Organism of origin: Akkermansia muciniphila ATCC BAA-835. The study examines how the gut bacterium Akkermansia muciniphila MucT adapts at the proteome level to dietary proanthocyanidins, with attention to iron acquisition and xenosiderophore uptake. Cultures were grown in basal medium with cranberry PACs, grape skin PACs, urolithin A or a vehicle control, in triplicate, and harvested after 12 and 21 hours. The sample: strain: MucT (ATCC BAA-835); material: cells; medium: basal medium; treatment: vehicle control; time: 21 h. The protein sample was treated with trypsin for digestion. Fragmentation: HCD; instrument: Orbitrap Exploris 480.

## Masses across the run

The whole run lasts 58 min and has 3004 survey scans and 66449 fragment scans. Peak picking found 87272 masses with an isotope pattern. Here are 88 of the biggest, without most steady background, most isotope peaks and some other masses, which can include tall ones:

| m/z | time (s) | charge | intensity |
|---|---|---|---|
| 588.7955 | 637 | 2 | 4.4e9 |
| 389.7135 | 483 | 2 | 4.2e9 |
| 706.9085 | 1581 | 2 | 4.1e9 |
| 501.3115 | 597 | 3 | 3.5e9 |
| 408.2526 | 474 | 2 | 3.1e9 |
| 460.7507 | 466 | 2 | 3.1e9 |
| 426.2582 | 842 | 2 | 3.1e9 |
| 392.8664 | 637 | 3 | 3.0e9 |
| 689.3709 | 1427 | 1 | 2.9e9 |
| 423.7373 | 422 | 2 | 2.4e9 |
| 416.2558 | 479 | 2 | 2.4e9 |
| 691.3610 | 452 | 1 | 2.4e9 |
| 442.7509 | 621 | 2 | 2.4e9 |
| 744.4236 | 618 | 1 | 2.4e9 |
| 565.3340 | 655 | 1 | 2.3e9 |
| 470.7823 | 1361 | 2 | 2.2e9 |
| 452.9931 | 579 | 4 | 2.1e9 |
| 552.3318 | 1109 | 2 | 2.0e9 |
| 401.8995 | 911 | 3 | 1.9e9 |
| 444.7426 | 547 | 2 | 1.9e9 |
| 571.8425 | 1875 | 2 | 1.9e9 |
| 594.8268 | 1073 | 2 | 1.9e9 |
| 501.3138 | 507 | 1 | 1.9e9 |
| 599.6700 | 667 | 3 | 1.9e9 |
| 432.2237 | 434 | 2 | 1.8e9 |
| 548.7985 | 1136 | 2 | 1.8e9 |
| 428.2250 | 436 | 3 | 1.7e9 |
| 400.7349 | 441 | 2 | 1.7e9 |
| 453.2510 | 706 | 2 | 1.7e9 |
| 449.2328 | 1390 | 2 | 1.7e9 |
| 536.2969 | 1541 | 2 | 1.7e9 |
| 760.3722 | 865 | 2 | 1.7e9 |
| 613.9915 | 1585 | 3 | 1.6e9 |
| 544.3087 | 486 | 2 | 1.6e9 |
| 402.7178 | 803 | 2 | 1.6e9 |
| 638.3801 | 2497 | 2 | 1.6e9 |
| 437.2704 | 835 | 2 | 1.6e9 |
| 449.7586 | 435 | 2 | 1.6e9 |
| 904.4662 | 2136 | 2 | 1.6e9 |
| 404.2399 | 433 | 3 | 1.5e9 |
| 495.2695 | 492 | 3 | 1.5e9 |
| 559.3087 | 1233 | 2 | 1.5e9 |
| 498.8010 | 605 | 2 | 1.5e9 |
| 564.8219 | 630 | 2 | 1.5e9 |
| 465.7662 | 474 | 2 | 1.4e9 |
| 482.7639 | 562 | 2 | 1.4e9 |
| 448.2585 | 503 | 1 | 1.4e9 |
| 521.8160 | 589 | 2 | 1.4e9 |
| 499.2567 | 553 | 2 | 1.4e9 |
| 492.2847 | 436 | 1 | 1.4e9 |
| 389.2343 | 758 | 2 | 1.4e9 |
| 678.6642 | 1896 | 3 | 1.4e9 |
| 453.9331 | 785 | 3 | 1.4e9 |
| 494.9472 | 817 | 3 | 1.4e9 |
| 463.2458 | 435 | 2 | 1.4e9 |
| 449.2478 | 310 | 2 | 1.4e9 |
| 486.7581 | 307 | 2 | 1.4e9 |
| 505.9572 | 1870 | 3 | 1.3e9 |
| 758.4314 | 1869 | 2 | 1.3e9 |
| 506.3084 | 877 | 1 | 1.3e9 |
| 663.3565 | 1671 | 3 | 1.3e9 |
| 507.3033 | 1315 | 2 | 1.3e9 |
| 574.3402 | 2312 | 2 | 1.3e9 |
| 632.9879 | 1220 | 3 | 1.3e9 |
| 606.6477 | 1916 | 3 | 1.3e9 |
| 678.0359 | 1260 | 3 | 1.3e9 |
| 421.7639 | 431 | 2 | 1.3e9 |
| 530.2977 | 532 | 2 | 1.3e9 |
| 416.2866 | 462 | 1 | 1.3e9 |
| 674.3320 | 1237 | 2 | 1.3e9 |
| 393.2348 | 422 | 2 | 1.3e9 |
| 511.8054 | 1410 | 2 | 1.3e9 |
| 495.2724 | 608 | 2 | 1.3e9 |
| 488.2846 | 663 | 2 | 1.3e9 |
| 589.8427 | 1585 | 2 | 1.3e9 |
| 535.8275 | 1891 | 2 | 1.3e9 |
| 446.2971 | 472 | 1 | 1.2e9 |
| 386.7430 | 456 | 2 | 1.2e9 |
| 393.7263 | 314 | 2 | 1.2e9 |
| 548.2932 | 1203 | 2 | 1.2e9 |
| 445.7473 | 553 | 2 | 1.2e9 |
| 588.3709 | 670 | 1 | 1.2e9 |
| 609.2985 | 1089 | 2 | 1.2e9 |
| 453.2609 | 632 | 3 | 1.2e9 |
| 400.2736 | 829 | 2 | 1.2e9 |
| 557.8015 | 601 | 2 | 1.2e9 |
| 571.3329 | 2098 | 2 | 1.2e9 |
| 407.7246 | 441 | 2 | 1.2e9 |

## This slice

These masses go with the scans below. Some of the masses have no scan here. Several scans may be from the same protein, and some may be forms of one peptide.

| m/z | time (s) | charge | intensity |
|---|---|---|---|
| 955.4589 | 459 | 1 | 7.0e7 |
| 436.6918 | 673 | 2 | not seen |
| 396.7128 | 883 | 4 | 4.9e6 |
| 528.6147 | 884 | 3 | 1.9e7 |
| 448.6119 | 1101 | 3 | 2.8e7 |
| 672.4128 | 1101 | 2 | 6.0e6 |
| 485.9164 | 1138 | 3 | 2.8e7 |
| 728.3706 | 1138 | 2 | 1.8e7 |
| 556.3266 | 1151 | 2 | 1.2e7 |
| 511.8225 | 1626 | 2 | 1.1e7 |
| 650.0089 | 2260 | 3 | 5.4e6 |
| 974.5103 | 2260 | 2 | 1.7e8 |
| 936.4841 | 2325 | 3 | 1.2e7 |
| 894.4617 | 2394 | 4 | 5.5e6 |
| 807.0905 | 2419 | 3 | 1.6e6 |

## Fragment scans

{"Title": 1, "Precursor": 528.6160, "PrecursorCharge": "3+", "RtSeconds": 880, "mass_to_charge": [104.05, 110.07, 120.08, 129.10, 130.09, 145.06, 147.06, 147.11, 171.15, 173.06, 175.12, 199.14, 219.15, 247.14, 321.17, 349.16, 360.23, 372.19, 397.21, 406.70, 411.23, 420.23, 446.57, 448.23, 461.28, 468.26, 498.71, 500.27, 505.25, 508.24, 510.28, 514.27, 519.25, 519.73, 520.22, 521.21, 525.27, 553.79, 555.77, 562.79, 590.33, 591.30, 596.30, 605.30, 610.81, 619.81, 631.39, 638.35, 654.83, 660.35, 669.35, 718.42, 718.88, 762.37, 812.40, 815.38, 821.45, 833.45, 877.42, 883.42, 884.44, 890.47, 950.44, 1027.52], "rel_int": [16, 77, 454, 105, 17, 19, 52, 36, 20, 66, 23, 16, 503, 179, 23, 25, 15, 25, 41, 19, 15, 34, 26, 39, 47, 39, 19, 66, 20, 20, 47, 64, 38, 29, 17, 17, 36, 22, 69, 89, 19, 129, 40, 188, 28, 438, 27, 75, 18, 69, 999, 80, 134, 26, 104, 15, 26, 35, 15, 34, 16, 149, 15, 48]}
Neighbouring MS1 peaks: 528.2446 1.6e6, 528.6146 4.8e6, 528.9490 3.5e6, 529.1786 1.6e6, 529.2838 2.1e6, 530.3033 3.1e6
Identified fragments:
- y1 +K, 147.11
- y3 +GR, 360.23
- y4 +T, 461.28
- y6 +GL, 631.39
- y7 +S, 718.42
- y8 +D, 833.45
- y9 +G, 890.47
- y10 +H, 1027.52
- y10++, 514.27
- y11++ +P, 562.79
- y12++ +G, 591.30
- y13++ +G, 619.81
- y14++ +V, 669.35
- y14+++, 446.57
- y15++ +V, 718.88
- b2 +FV, 247.14
- y1-H2O, 129.10
- y1-NH3, 130.09
- y11-H2O++, 553.79
- y13-H2O++, 610.81
- y14-H2O++, 660.35
- a2, 219.15
- internal SG, 145.06
- internal VV-CO, 171.15
- internal GD, 173.06
- internal VV, 199.14
- internal GGPH, 349.16
- imm H, 110.07
- imm F, 120.08
Sequence: FVVGGPHGDSGLTGRK
Probability: 0.99
Runners-up: nothing close
Protein: S-adenosylmethionine synthase (metK, B2UR09)

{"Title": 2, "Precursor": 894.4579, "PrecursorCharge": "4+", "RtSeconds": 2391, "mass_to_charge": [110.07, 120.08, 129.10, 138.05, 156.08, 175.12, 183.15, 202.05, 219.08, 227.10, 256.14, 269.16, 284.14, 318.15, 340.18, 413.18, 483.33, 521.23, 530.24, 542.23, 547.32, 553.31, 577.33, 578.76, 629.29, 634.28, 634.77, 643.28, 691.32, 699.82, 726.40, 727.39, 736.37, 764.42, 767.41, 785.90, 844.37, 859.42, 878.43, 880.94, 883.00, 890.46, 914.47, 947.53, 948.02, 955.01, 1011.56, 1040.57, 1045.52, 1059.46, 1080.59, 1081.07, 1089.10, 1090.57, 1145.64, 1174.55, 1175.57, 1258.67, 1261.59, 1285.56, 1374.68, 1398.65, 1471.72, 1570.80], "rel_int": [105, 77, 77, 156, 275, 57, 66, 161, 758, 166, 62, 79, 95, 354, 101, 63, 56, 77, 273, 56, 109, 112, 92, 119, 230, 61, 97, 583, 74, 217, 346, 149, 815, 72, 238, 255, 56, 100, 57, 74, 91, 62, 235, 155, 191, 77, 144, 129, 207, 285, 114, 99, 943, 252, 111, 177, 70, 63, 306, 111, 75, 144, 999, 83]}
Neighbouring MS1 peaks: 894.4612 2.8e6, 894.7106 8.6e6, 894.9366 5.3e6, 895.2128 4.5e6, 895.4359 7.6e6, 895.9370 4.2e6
Identified fragments:
- y1 +H, 156.08
- y2 +L, 269.16
- y15++, 883.00
- y16++ +E, 947.53
- y17++ +W, 1040.57
- y18++ +P, 1089.10
- y18+++, 726.40
- y19++ +L, 1145.64
- y21++ +PE, 1258.67
- b7, 844.37
- b9 +TN, 1059.46
- b9++, 530.24
- b10++ +P, 578.76
- b11 +E, 1285.56
- b11++, 643.28
- b12 +L, 1398.65
- b12++, 699.82
- y18-NH3++, 1080.59
- b5-H2O, 542.23
- b9-H2O++, 521.23
- b11-H2O++, 634.28
- b11-NH3++, 634.77
- b12-NH3++, 691.32
- internal PWE, 413.18
- internal LKQL, 483.33
- imm H, 110.07
- imm F, 120.08
Sequence: TTHYGHFTNPELPWEQLDETRLASLKQLLH
Probability: 0.90
Runners-up: nothing close
Protein: S-adenosylmethionine synthase (metK, B2UR09)
Probably mixed in: AM(ox)VPLSEMFGYSTAIR (2+), giving y1 175.12, b2 219.08, b3 318.15, y5 547.32, y7 767.41, y8 914.47, y9 1045.52, y10 1174.55, y11 1261.59, y12 1374.68, y13 1471.72, y14 1570.80

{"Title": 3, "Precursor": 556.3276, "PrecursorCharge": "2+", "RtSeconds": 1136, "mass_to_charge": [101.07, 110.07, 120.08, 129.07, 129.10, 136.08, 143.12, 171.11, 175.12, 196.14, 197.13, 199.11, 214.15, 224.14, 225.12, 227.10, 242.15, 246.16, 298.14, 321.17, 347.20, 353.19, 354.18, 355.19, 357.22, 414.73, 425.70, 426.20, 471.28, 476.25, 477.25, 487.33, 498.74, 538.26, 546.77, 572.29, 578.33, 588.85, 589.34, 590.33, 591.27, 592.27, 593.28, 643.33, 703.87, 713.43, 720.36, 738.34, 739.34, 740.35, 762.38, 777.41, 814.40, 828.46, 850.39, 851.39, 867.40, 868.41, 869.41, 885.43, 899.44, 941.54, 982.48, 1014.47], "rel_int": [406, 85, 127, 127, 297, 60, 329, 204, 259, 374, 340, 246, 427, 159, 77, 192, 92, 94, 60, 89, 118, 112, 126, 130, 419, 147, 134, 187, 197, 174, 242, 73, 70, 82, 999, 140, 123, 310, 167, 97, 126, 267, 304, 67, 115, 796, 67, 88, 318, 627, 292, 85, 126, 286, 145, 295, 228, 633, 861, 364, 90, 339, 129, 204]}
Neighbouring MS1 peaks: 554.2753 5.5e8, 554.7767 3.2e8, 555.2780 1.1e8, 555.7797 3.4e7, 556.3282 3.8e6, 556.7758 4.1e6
Identified fragments:
- y1 +R, 175.12
- y2 +A, 246.16
- y4 +KI, 487.33
- y6 +PE, 713.43
- y6++, 357.22
- y7 +D, 828.46
- y7++, 414.73
- y8 +I, 941.54
- y8++, 471.28
- b2 +AV, 171.11
- a2, 143.12
Sequence: AVIDPEKIAR
Probability: 0.99
Runners-up: nothing close
Protein: S-adenosylmethionine synthase (metK, B2UR09)

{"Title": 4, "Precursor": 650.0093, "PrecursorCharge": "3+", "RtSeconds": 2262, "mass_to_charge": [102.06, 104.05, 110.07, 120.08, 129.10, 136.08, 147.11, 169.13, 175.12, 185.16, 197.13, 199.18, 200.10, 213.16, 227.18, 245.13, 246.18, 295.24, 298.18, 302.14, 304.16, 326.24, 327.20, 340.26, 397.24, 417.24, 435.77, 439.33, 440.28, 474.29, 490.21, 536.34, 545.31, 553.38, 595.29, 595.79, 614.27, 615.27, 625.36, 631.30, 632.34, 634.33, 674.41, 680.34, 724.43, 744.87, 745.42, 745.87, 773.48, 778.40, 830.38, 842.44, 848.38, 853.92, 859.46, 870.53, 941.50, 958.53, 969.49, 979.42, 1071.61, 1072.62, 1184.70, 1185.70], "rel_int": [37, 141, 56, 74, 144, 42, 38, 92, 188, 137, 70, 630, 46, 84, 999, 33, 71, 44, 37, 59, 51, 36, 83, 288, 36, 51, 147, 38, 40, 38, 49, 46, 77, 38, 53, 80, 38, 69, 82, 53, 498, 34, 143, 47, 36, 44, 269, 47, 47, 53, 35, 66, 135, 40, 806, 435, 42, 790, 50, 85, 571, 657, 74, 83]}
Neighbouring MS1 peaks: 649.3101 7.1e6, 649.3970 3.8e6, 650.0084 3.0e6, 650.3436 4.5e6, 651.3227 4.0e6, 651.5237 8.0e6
Identified fragments:
- y1 +K, 147.11
- y2 +V, 246.18
- y4 +ID, 474.29
- y6 +TV, 674.41
- y7 +V, 773.48
- y8 +P, 870.53
- y8++, 435.77
- b8, 848.38
- b9 +M, 979.42
- y1-H2O, 129.10
- y15-NH3++, 778.40
- b5-H2O, 615.27
- b8-H2O, 830.38
- imm E, 102.06
- imm M, 104.05
- imm F, 120.08
Sequence: LFDQESGAMVPVTVIDVK
Probability: 0.90
Runners-up: nothing close
Protein: Large ribosomal subunit protein uL3 (rplC, B2UMU0)
Probably mixed in: ILIVNLSQLER (2+), giving y1 175.12, b2 227.18, y2 304.16, b3 340.26, y3 417.24, b4 439.33, y4 545.31, y5 632.34, y6 745.42, y7 859.46, y8 958.53, y9 1071.61, y10 1184.70

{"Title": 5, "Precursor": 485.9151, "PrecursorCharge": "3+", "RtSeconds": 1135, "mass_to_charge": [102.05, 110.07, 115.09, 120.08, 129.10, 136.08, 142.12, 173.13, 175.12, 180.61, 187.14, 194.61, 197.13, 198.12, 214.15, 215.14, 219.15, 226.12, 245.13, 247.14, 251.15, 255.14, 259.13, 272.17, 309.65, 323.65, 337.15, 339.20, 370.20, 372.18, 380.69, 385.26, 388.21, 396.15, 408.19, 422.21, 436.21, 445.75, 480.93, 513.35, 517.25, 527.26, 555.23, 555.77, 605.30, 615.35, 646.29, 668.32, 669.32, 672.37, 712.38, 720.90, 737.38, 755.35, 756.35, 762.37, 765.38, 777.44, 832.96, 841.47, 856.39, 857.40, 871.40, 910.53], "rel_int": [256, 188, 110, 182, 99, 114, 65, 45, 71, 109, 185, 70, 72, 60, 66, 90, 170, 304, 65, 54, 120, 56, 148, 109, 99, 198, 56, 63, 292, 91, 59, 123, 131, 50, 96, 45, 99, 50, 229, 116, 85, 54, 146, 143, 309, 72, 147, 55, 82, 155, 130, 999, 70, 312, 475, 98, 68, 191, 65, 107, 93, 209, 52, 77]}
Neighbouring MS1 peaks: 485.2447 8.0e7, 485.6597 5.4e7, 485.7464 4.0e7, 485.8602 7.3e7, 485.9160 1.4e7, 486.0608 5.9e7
Relative to scan 1, this peptide measures about 128.10 Da lighter. Shared peaks include that scan's b2. Shifted by that mass, divided by the ion's charge: scan 1's y9 to 762.37 (y8 here), y12++ to 527.26 (y11++ here), y13++ to 555.77 (y12++ here), y14++ to 605.30 (y13++ here).
Identified fragments:
- y1 +R, 175.12
- y8, 762.37
- y11++ +GPH, 527.26
- y12++ +G, 555.77
- y13++ +V, 605.30
- b2 +FV, 247.14
- a2, 219.15
- imm H, 110.07
- imm F, 120.08
Sequence: FVVGGPHGDSGLTGR
Probability: 0.90
Runners-up: nothing close
Protein: S-adenosylmethionine synthase (metK, B2UR09)
Probably mixed in: HLHEEPQIPNYRPHYKLPR (5+), giving b2 251.15, y2 272.17, y3 385.26, b3 388.21, y4 513.35, b4 517.25, b5 646.29, b7 871.40, y7 910.53

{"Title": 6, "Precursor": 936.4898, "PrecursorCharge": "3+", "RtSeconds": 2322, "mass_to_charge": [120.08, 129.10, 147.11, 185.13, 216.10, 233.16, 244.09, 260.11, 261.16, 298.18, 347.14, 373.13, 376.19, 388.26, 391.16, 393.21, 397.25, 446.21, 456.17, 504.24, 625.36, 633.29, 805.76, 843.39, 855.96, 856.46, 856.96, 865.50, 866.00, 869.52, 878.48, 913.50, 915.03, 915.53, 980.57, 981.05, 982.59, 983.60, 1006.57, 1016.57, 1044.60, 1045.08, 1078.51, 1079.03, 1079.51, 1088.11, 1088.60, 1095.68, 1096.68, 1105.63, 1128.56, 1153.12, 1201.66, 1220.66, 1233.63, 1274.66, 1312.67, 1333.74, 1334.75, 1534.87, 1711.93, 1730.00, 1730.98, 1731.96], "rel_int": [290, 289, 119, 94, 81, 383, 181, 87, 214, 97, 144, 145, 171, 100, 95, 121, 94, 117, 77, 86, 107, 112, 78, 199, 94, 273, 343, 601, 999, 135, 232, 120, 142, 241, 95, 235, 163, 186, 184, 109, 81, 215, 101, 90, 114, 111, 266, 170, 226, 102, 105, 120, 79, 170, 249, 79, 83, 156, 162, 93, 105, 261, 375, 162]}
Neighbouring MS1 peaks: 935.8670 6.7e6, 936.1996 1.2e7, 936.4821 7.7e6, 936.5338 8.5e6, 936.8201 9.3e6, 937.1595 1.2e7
Compared with scan 4, this peptide measures about 859.44 Da heavier. Shared peaks include scan 4's y1. Shifted by that mass, divided by the ion's charge: that scan's y2 to 1105.63 (y10 here), y4 to 1333.74 (y12 here), y8 to 1730.00 (y16 here), y8++ to 865.50 (y16++ here).
Identified fragments:
- y1 +K, 147.11
- y3 +QI, 388.26
- y8, 878.48
- y9 +K, 1006.57
- y10 +V, 1105.63
- y11 +D, 1220.66
- y12 +I, 1333.74
- y16, 1730.00
- y16++, 865.50
- y17++ +V, 915.03
- y21++, 1088.11
- b2 +LF, 261.16
- b3 +D, 376.19
- b4 +Q, 504.24
- b5 +E, 633.29
- y1-H2O, 129.10
- y10-NH3, 1088.60
- a2, 233.16
- internal SGA, 216.10
- internal GAM, 260.11
- internal PVT, 298.18
- internal SGAM, 347.14
- internal DQE, 373.13
- internal FDQ, 391.16
- internal VPVT, 397.25
- internal PVTVID, 625.36
- imm F, 120.08
- y16++ isotope, 866.00
- y17++ isotope, 915.53
- y12 isotope, 1334.75
Sequence: LFDQESGAMVPVTVIDVKGNTFAQIK
Probability: 0.99
Runners-up: nothing close
Protein: Large ribosomal subunit protein uL3 (rplC, B2UMU0)

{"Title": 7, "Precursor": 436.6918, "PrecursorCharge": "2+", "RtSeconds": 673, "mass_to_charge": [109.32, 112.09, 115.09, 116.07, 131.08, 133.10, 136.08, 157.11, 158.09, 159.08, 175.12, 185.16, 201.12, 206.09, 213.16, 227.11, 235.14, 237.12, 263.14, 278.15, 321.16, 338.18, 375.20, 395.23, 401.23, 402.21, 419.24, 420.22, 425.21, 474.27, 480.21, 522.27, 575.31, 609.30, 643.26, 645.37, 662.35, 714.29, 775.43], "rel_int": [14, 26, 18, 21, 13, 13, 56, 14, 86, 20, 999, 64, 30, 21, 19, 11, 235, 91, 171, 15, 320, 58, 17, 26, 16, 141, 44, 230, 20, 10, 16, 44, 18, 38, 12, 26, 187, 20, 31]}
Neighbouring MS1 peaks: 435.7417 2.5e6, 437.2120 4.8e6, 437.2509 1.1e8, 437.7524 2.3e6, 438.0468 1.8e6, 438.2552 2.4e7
Identified fragments:
- y1 +R, 175.12
- y3 +MC(pam), 480.21
- y4 +Y, 643.26
- y5 +A, 714.29
- b2 +SA, 159.08
- y1-H2O, 157.11
- y1-NH3, 158.09
- a2, 131.08
- imm R-NH3, 112.09
- imm Y, 136.08
Sequence: SAAYMC(pam)R
Probability: 0.50
Runners-up: nothing close
Protein: S-adenosylmethionine synthase (metK, B2UR09), if the peptide is right

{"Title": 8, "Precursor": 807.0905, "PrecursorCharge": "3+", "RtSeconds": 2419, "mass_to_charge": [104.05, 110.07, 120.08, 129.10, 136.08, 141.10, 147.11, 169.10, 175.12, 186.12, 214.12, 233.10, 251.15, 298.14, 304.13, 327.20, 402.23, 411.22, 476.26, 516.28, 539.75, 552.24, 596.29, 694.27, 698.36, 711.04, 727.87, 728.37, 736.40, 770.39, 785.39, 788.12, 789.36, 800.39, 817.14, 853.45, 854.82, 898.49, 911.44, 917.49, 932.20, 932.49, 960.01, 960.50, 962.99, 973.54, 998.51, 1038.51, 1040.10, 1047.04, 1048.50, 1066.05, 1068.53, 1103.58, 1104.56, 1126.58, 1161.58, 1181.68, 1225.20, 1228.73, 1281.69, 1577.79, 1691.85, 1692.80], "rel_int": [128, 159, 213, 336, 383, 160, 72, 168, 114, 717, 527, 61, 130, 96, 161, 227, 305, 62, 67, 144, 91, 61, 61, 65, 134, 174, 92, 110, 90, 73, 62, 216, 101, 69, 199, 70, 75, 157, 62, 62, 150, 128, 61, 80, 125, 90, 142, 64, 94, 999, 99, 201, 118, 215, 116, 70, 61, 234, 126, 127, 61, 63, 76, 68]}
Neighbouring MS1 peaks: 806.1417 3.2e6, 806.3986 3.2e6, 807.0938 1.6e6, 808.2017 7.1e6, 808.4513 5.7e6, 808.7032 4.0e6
Identified fragments:
- y1 +K, 147.11
- y4 +PTG, 402.23
- y5 +N, 516.28
- y9, 1068.53
- y12++ +ERT, 727.87
- y13++ +D, 785.39
- y16++ +ELL, 962.99
- y17++ +A, 998.51
- y18++ +P, 1047.04
- y18+++, 698.36
- y19++ +L, 1103.58
- b2 +NV, 214.12
- b3 +L, 327.20
- y1-H2O, 129.10
- y18-NH3++, 1038.51
- a2, 186.12
- internal PA-CO, 141.10
- internal PA, 169.10
- internal PAE, 298.14
- internal LPAE, 411.22
- imm F, 120.08
- imm Y, 136.08
- y12++ isotope, 728.37
Sequence: NVLPAELLDERTEYFINPTGK
Probability: 0.99
Runners-up: nothing close
Protein: S-adenosylmethionine synthase (metK, B2UR09)

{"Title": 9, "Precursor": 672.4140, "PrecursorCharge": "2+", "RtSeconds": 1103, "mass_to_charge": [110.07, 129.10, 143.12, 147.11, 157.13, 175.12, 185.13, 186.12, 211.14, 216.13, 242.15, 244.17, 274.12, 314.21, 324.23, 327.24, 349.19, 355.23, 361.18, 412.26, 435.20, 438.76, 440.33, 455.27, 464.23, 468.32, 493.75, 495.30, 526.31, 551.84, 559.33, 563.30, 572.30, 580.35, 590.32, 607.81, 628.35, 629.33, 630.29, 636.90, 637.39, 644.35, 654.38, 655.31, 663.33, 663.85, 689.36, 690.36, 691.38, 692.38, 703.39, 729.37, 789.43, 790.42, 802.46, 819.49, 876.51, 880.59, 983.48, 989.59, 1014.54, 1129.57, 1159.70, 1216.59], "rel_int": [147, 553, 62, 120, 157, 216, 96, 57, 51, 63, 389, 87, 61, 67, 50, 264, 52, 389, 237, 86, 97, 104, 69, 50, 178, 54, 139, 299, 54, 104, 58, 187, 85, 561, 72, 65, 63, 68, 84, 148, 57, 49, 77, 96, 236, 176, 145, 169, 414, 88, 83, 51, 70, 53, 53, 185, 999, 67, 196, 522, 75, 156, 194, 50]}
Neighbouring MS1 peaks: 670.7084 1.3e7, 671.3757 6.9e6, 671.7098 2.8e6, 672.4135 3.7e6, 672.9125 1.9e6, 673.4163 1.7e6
Identified fragments:
- y1 +R, 175.12
- y4 +GMT, 464.23
- y5 +V, 563.30
- y6 +K, 691.38
- y7 +K, 819.49
- y8 +G, 876.51
- y8++, 438.76
- y9 +I, 989.59
- y9++, 495.30
- y10++ +L, 551.84
- y11 +G, 1159.70
- y11++, 580.35
- y12++ +L, 636.90
- b2 +AL, 185.13
- b3 +G, 242.15
- b4 +L, 355.23
- b5 +I, 468.32
- b9, 880.59
- y7-NH3, 802.46
- a2, 157.13
- a4, 327.24
- a5, 440.33
- internal GK, 186.12
Sequence: ALGLIGKKVGMTR
Probability: 0.99
Runners-up: nothing close
Protein: Large ribosomal subunit protein uL3 (rplC, B2UMU0)

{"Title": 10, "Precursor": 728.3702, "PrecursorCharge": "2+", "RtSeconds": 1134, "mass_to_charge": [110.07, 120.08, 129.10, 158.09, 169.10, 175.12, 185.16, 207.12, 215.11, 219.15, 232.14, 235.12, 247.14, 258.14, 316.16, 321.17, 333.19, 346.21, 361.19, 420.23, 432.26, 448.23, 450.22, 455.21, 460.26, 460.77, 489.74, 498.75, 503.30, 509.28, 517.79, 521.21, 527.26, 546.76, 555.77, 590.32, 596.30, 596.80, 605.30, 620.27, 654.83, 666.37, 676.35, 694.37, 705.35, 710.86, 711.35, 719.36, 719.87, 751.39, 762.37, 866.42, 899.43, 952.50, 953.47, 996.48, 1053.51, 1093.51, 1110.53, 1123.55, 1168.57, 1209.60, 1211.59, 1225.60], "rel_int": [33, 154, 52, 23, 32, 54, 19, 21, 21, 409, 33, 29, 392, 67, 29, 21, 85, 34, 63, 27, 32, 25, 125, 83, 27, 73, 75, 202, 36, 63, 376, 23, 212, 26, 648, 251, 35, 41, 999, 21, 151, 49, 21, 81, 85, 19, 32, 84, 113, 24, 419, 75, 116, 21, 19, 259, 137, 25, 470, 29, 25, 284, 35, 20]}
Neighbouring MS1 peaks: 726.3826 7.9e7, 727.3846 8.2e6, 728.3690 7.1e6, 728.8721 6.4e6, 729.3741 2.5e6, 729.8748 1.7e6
Same neutral mass as scan 5, in a different charge state and at about the same time. Shared peaks include scan 5's b2, y1, y8, y11++, y12++ and y13++.
Identified fragments:
- y1 +R, 175.12
- y2 +G, 232.14
- y3 +T, 333.19
- y5 +GL, 503.30
- y6 +S, 590.32
- y7 +D, 705.35
- y8 +G, 762.37
- y9 +H, 899.43
- y9++, 450.22
- y10 +P, 996.48
- y10++, 498.75
- y11 +G, 1053.51
- y11++, 527.26
- y12 +G, 1110.53
- y12++, 555.77
- y13 +V, 1209.60
- y13++, 605.30
- y14++ +V, 654.83
- b2 +FV, 247.14
- b3 +V, 346.21
- b5 +GG, 460.26
- b7 +PH, 694.37
- b8 +G, 751.39
- b9 +D, 866.42
- b12 +SGL, 1123.55
- y1-NH3, 158.09
- y2-NH3, 215.11
- y3-NH3, 316.16
- y10-H2O++, 489.74
- y12-NH3, 1093.51
- y12-H2O++, 546.76
- y13-H2O++, 596.30
- b7-H2O, 676.35
- a2, 219.15
- a5, 432.26
- a7, 666.37
- prec-H2O++, 719.36
- internal PH-CO, 207.12
- internal PH, 235.12
- internal SGL, 258.14
- imm H, 110.07
- imm F, 120.08
- y13-H2O++ isotope, 596.80
- prec-H2O++ isotope, 719.87
Sequence: FVVGGPHGDSGLTGR
Probability: 0.99
Runners-up: nothing close
Protein: S-adenosylmethionine synthase (metK, B2UR09)

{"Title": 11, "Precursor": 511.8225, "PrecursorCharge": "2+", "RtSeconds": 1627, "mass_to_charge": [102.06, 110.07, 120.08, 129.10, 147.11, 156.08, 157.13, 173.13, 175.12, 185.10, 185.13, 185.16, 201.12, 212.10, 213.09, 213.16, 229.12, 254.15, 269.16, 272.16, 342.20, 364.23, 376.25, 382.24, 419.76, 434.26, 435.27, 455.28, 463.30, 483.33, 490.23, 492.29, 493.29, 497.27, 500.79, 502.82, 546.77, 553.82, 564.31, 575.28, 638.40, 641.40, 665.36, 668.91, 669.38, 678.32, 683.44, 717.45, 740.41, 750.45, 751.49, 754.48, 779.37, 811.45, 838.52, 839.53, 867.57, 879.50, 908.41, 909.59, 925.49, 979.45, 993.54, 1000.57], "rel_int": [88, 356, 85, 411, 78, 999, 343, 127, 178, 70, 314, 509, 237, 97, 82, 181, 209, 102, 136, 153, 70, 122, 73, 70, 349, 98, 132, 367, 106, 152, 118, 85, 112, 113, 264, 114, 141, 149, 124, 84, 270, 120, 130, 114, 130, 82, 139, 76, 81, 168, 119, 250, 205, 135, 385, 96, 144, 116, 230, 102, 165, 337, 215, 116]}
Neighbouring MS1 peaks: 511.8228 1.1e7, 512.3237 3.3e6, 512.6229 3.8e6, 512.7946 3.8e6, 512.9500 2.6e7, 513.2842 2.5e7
Identified fragments:
- y1 +H, 156.08
- y2 +L, 269.16
- y3 +L, 382.24
- y5 +KQ, 638.40
- y6 +L, 751.49
- y6++, 376.25
- y7 +S, 838.52
- y7++, 419.76
- y8++ +A, 455.28
- b2 +LA, 185.13
- b3 +S, 272.16
- b6 +LKQ, 641.40
- b7 +L, 754.48
- b8 +L, 867.57
- y3-H2O, 364.23
- y4-H2O, 492.29
- b3-H2O, 254.15
- a2, 157.13
- prec-H2O++, 502.82
- internal SL-CO, 173.13
- internal SL, 201.12
- imm H, 110.07
Sequence: LASLKQLLH
Probability: 0.99
Runners-up: nothing close
Protein: S-adenosylmethionine synthase (metK, B2UR09)
Probably mixed in: LVEVLAETEDKMR (3+), giving y1 175.12, b2 213.16, b3 342.20, y3 434.26, y5 678.32, y6 779.37, y7 908.41, y8 979.45

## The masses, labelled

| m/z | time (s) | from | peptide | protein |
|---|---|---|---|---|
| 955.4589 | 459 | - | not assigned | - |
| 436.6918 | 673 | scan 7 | SAAYMC(pam)R (only a guess) | metK, if the peptide is right |
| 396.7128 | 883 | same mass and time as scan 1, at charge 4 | FVVGGPHGDSGLTGRK | metK |
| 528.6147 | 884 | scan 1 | FVVGGPHGDSGLTGRK | metK |
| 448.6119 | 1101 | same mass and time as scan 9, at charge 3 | ALGLIGKKVGMTR | rplC |
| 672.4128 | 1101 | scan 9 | ALGLIGKKVGMTR | rplC |
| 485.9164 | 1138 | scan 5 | FVVGGPHGDSGLTGR | metK |
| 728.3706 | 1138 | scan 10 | FVVGGPHGDSGLTGR | metK |
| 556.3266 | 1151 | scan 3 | AVIDPEKIAR | metK |
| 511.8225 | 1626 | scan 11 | LASLKQLLH | metK |
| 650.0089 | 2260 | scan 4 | LFDQESGAMVPVTVIDVK | rplC |
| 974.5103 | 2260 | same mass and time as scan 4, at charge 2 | LFDQESGAMVPVTVIDVK | rplC |
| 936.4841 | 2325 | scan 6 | LFDQESGAMVPVTVIDVKGNTFAQIK | rplC |
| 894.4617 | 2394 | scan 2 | TTHYGHFTNPELPWEQLDETRLASLKQLLH | metK |
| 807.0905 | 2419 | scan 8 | NVLPAELLDERTEYFINPTGK | metK |

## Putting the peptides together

- Scans 1, 2, 3, 5, 8, 10 and 11: 6 peptides of S-adenosylmethionine synthase (metK, B2UR09). These scans cover residues 64-73, 220-256 and 365-394 of its 394 residues. Scan 7 may belong here too.
- Scans 4, 6 and 9: 3 peptides of Large ribosomal subunit protein uL3 (rplC, B2UMU0). These scans cover residues 2-40 of its 211 residues.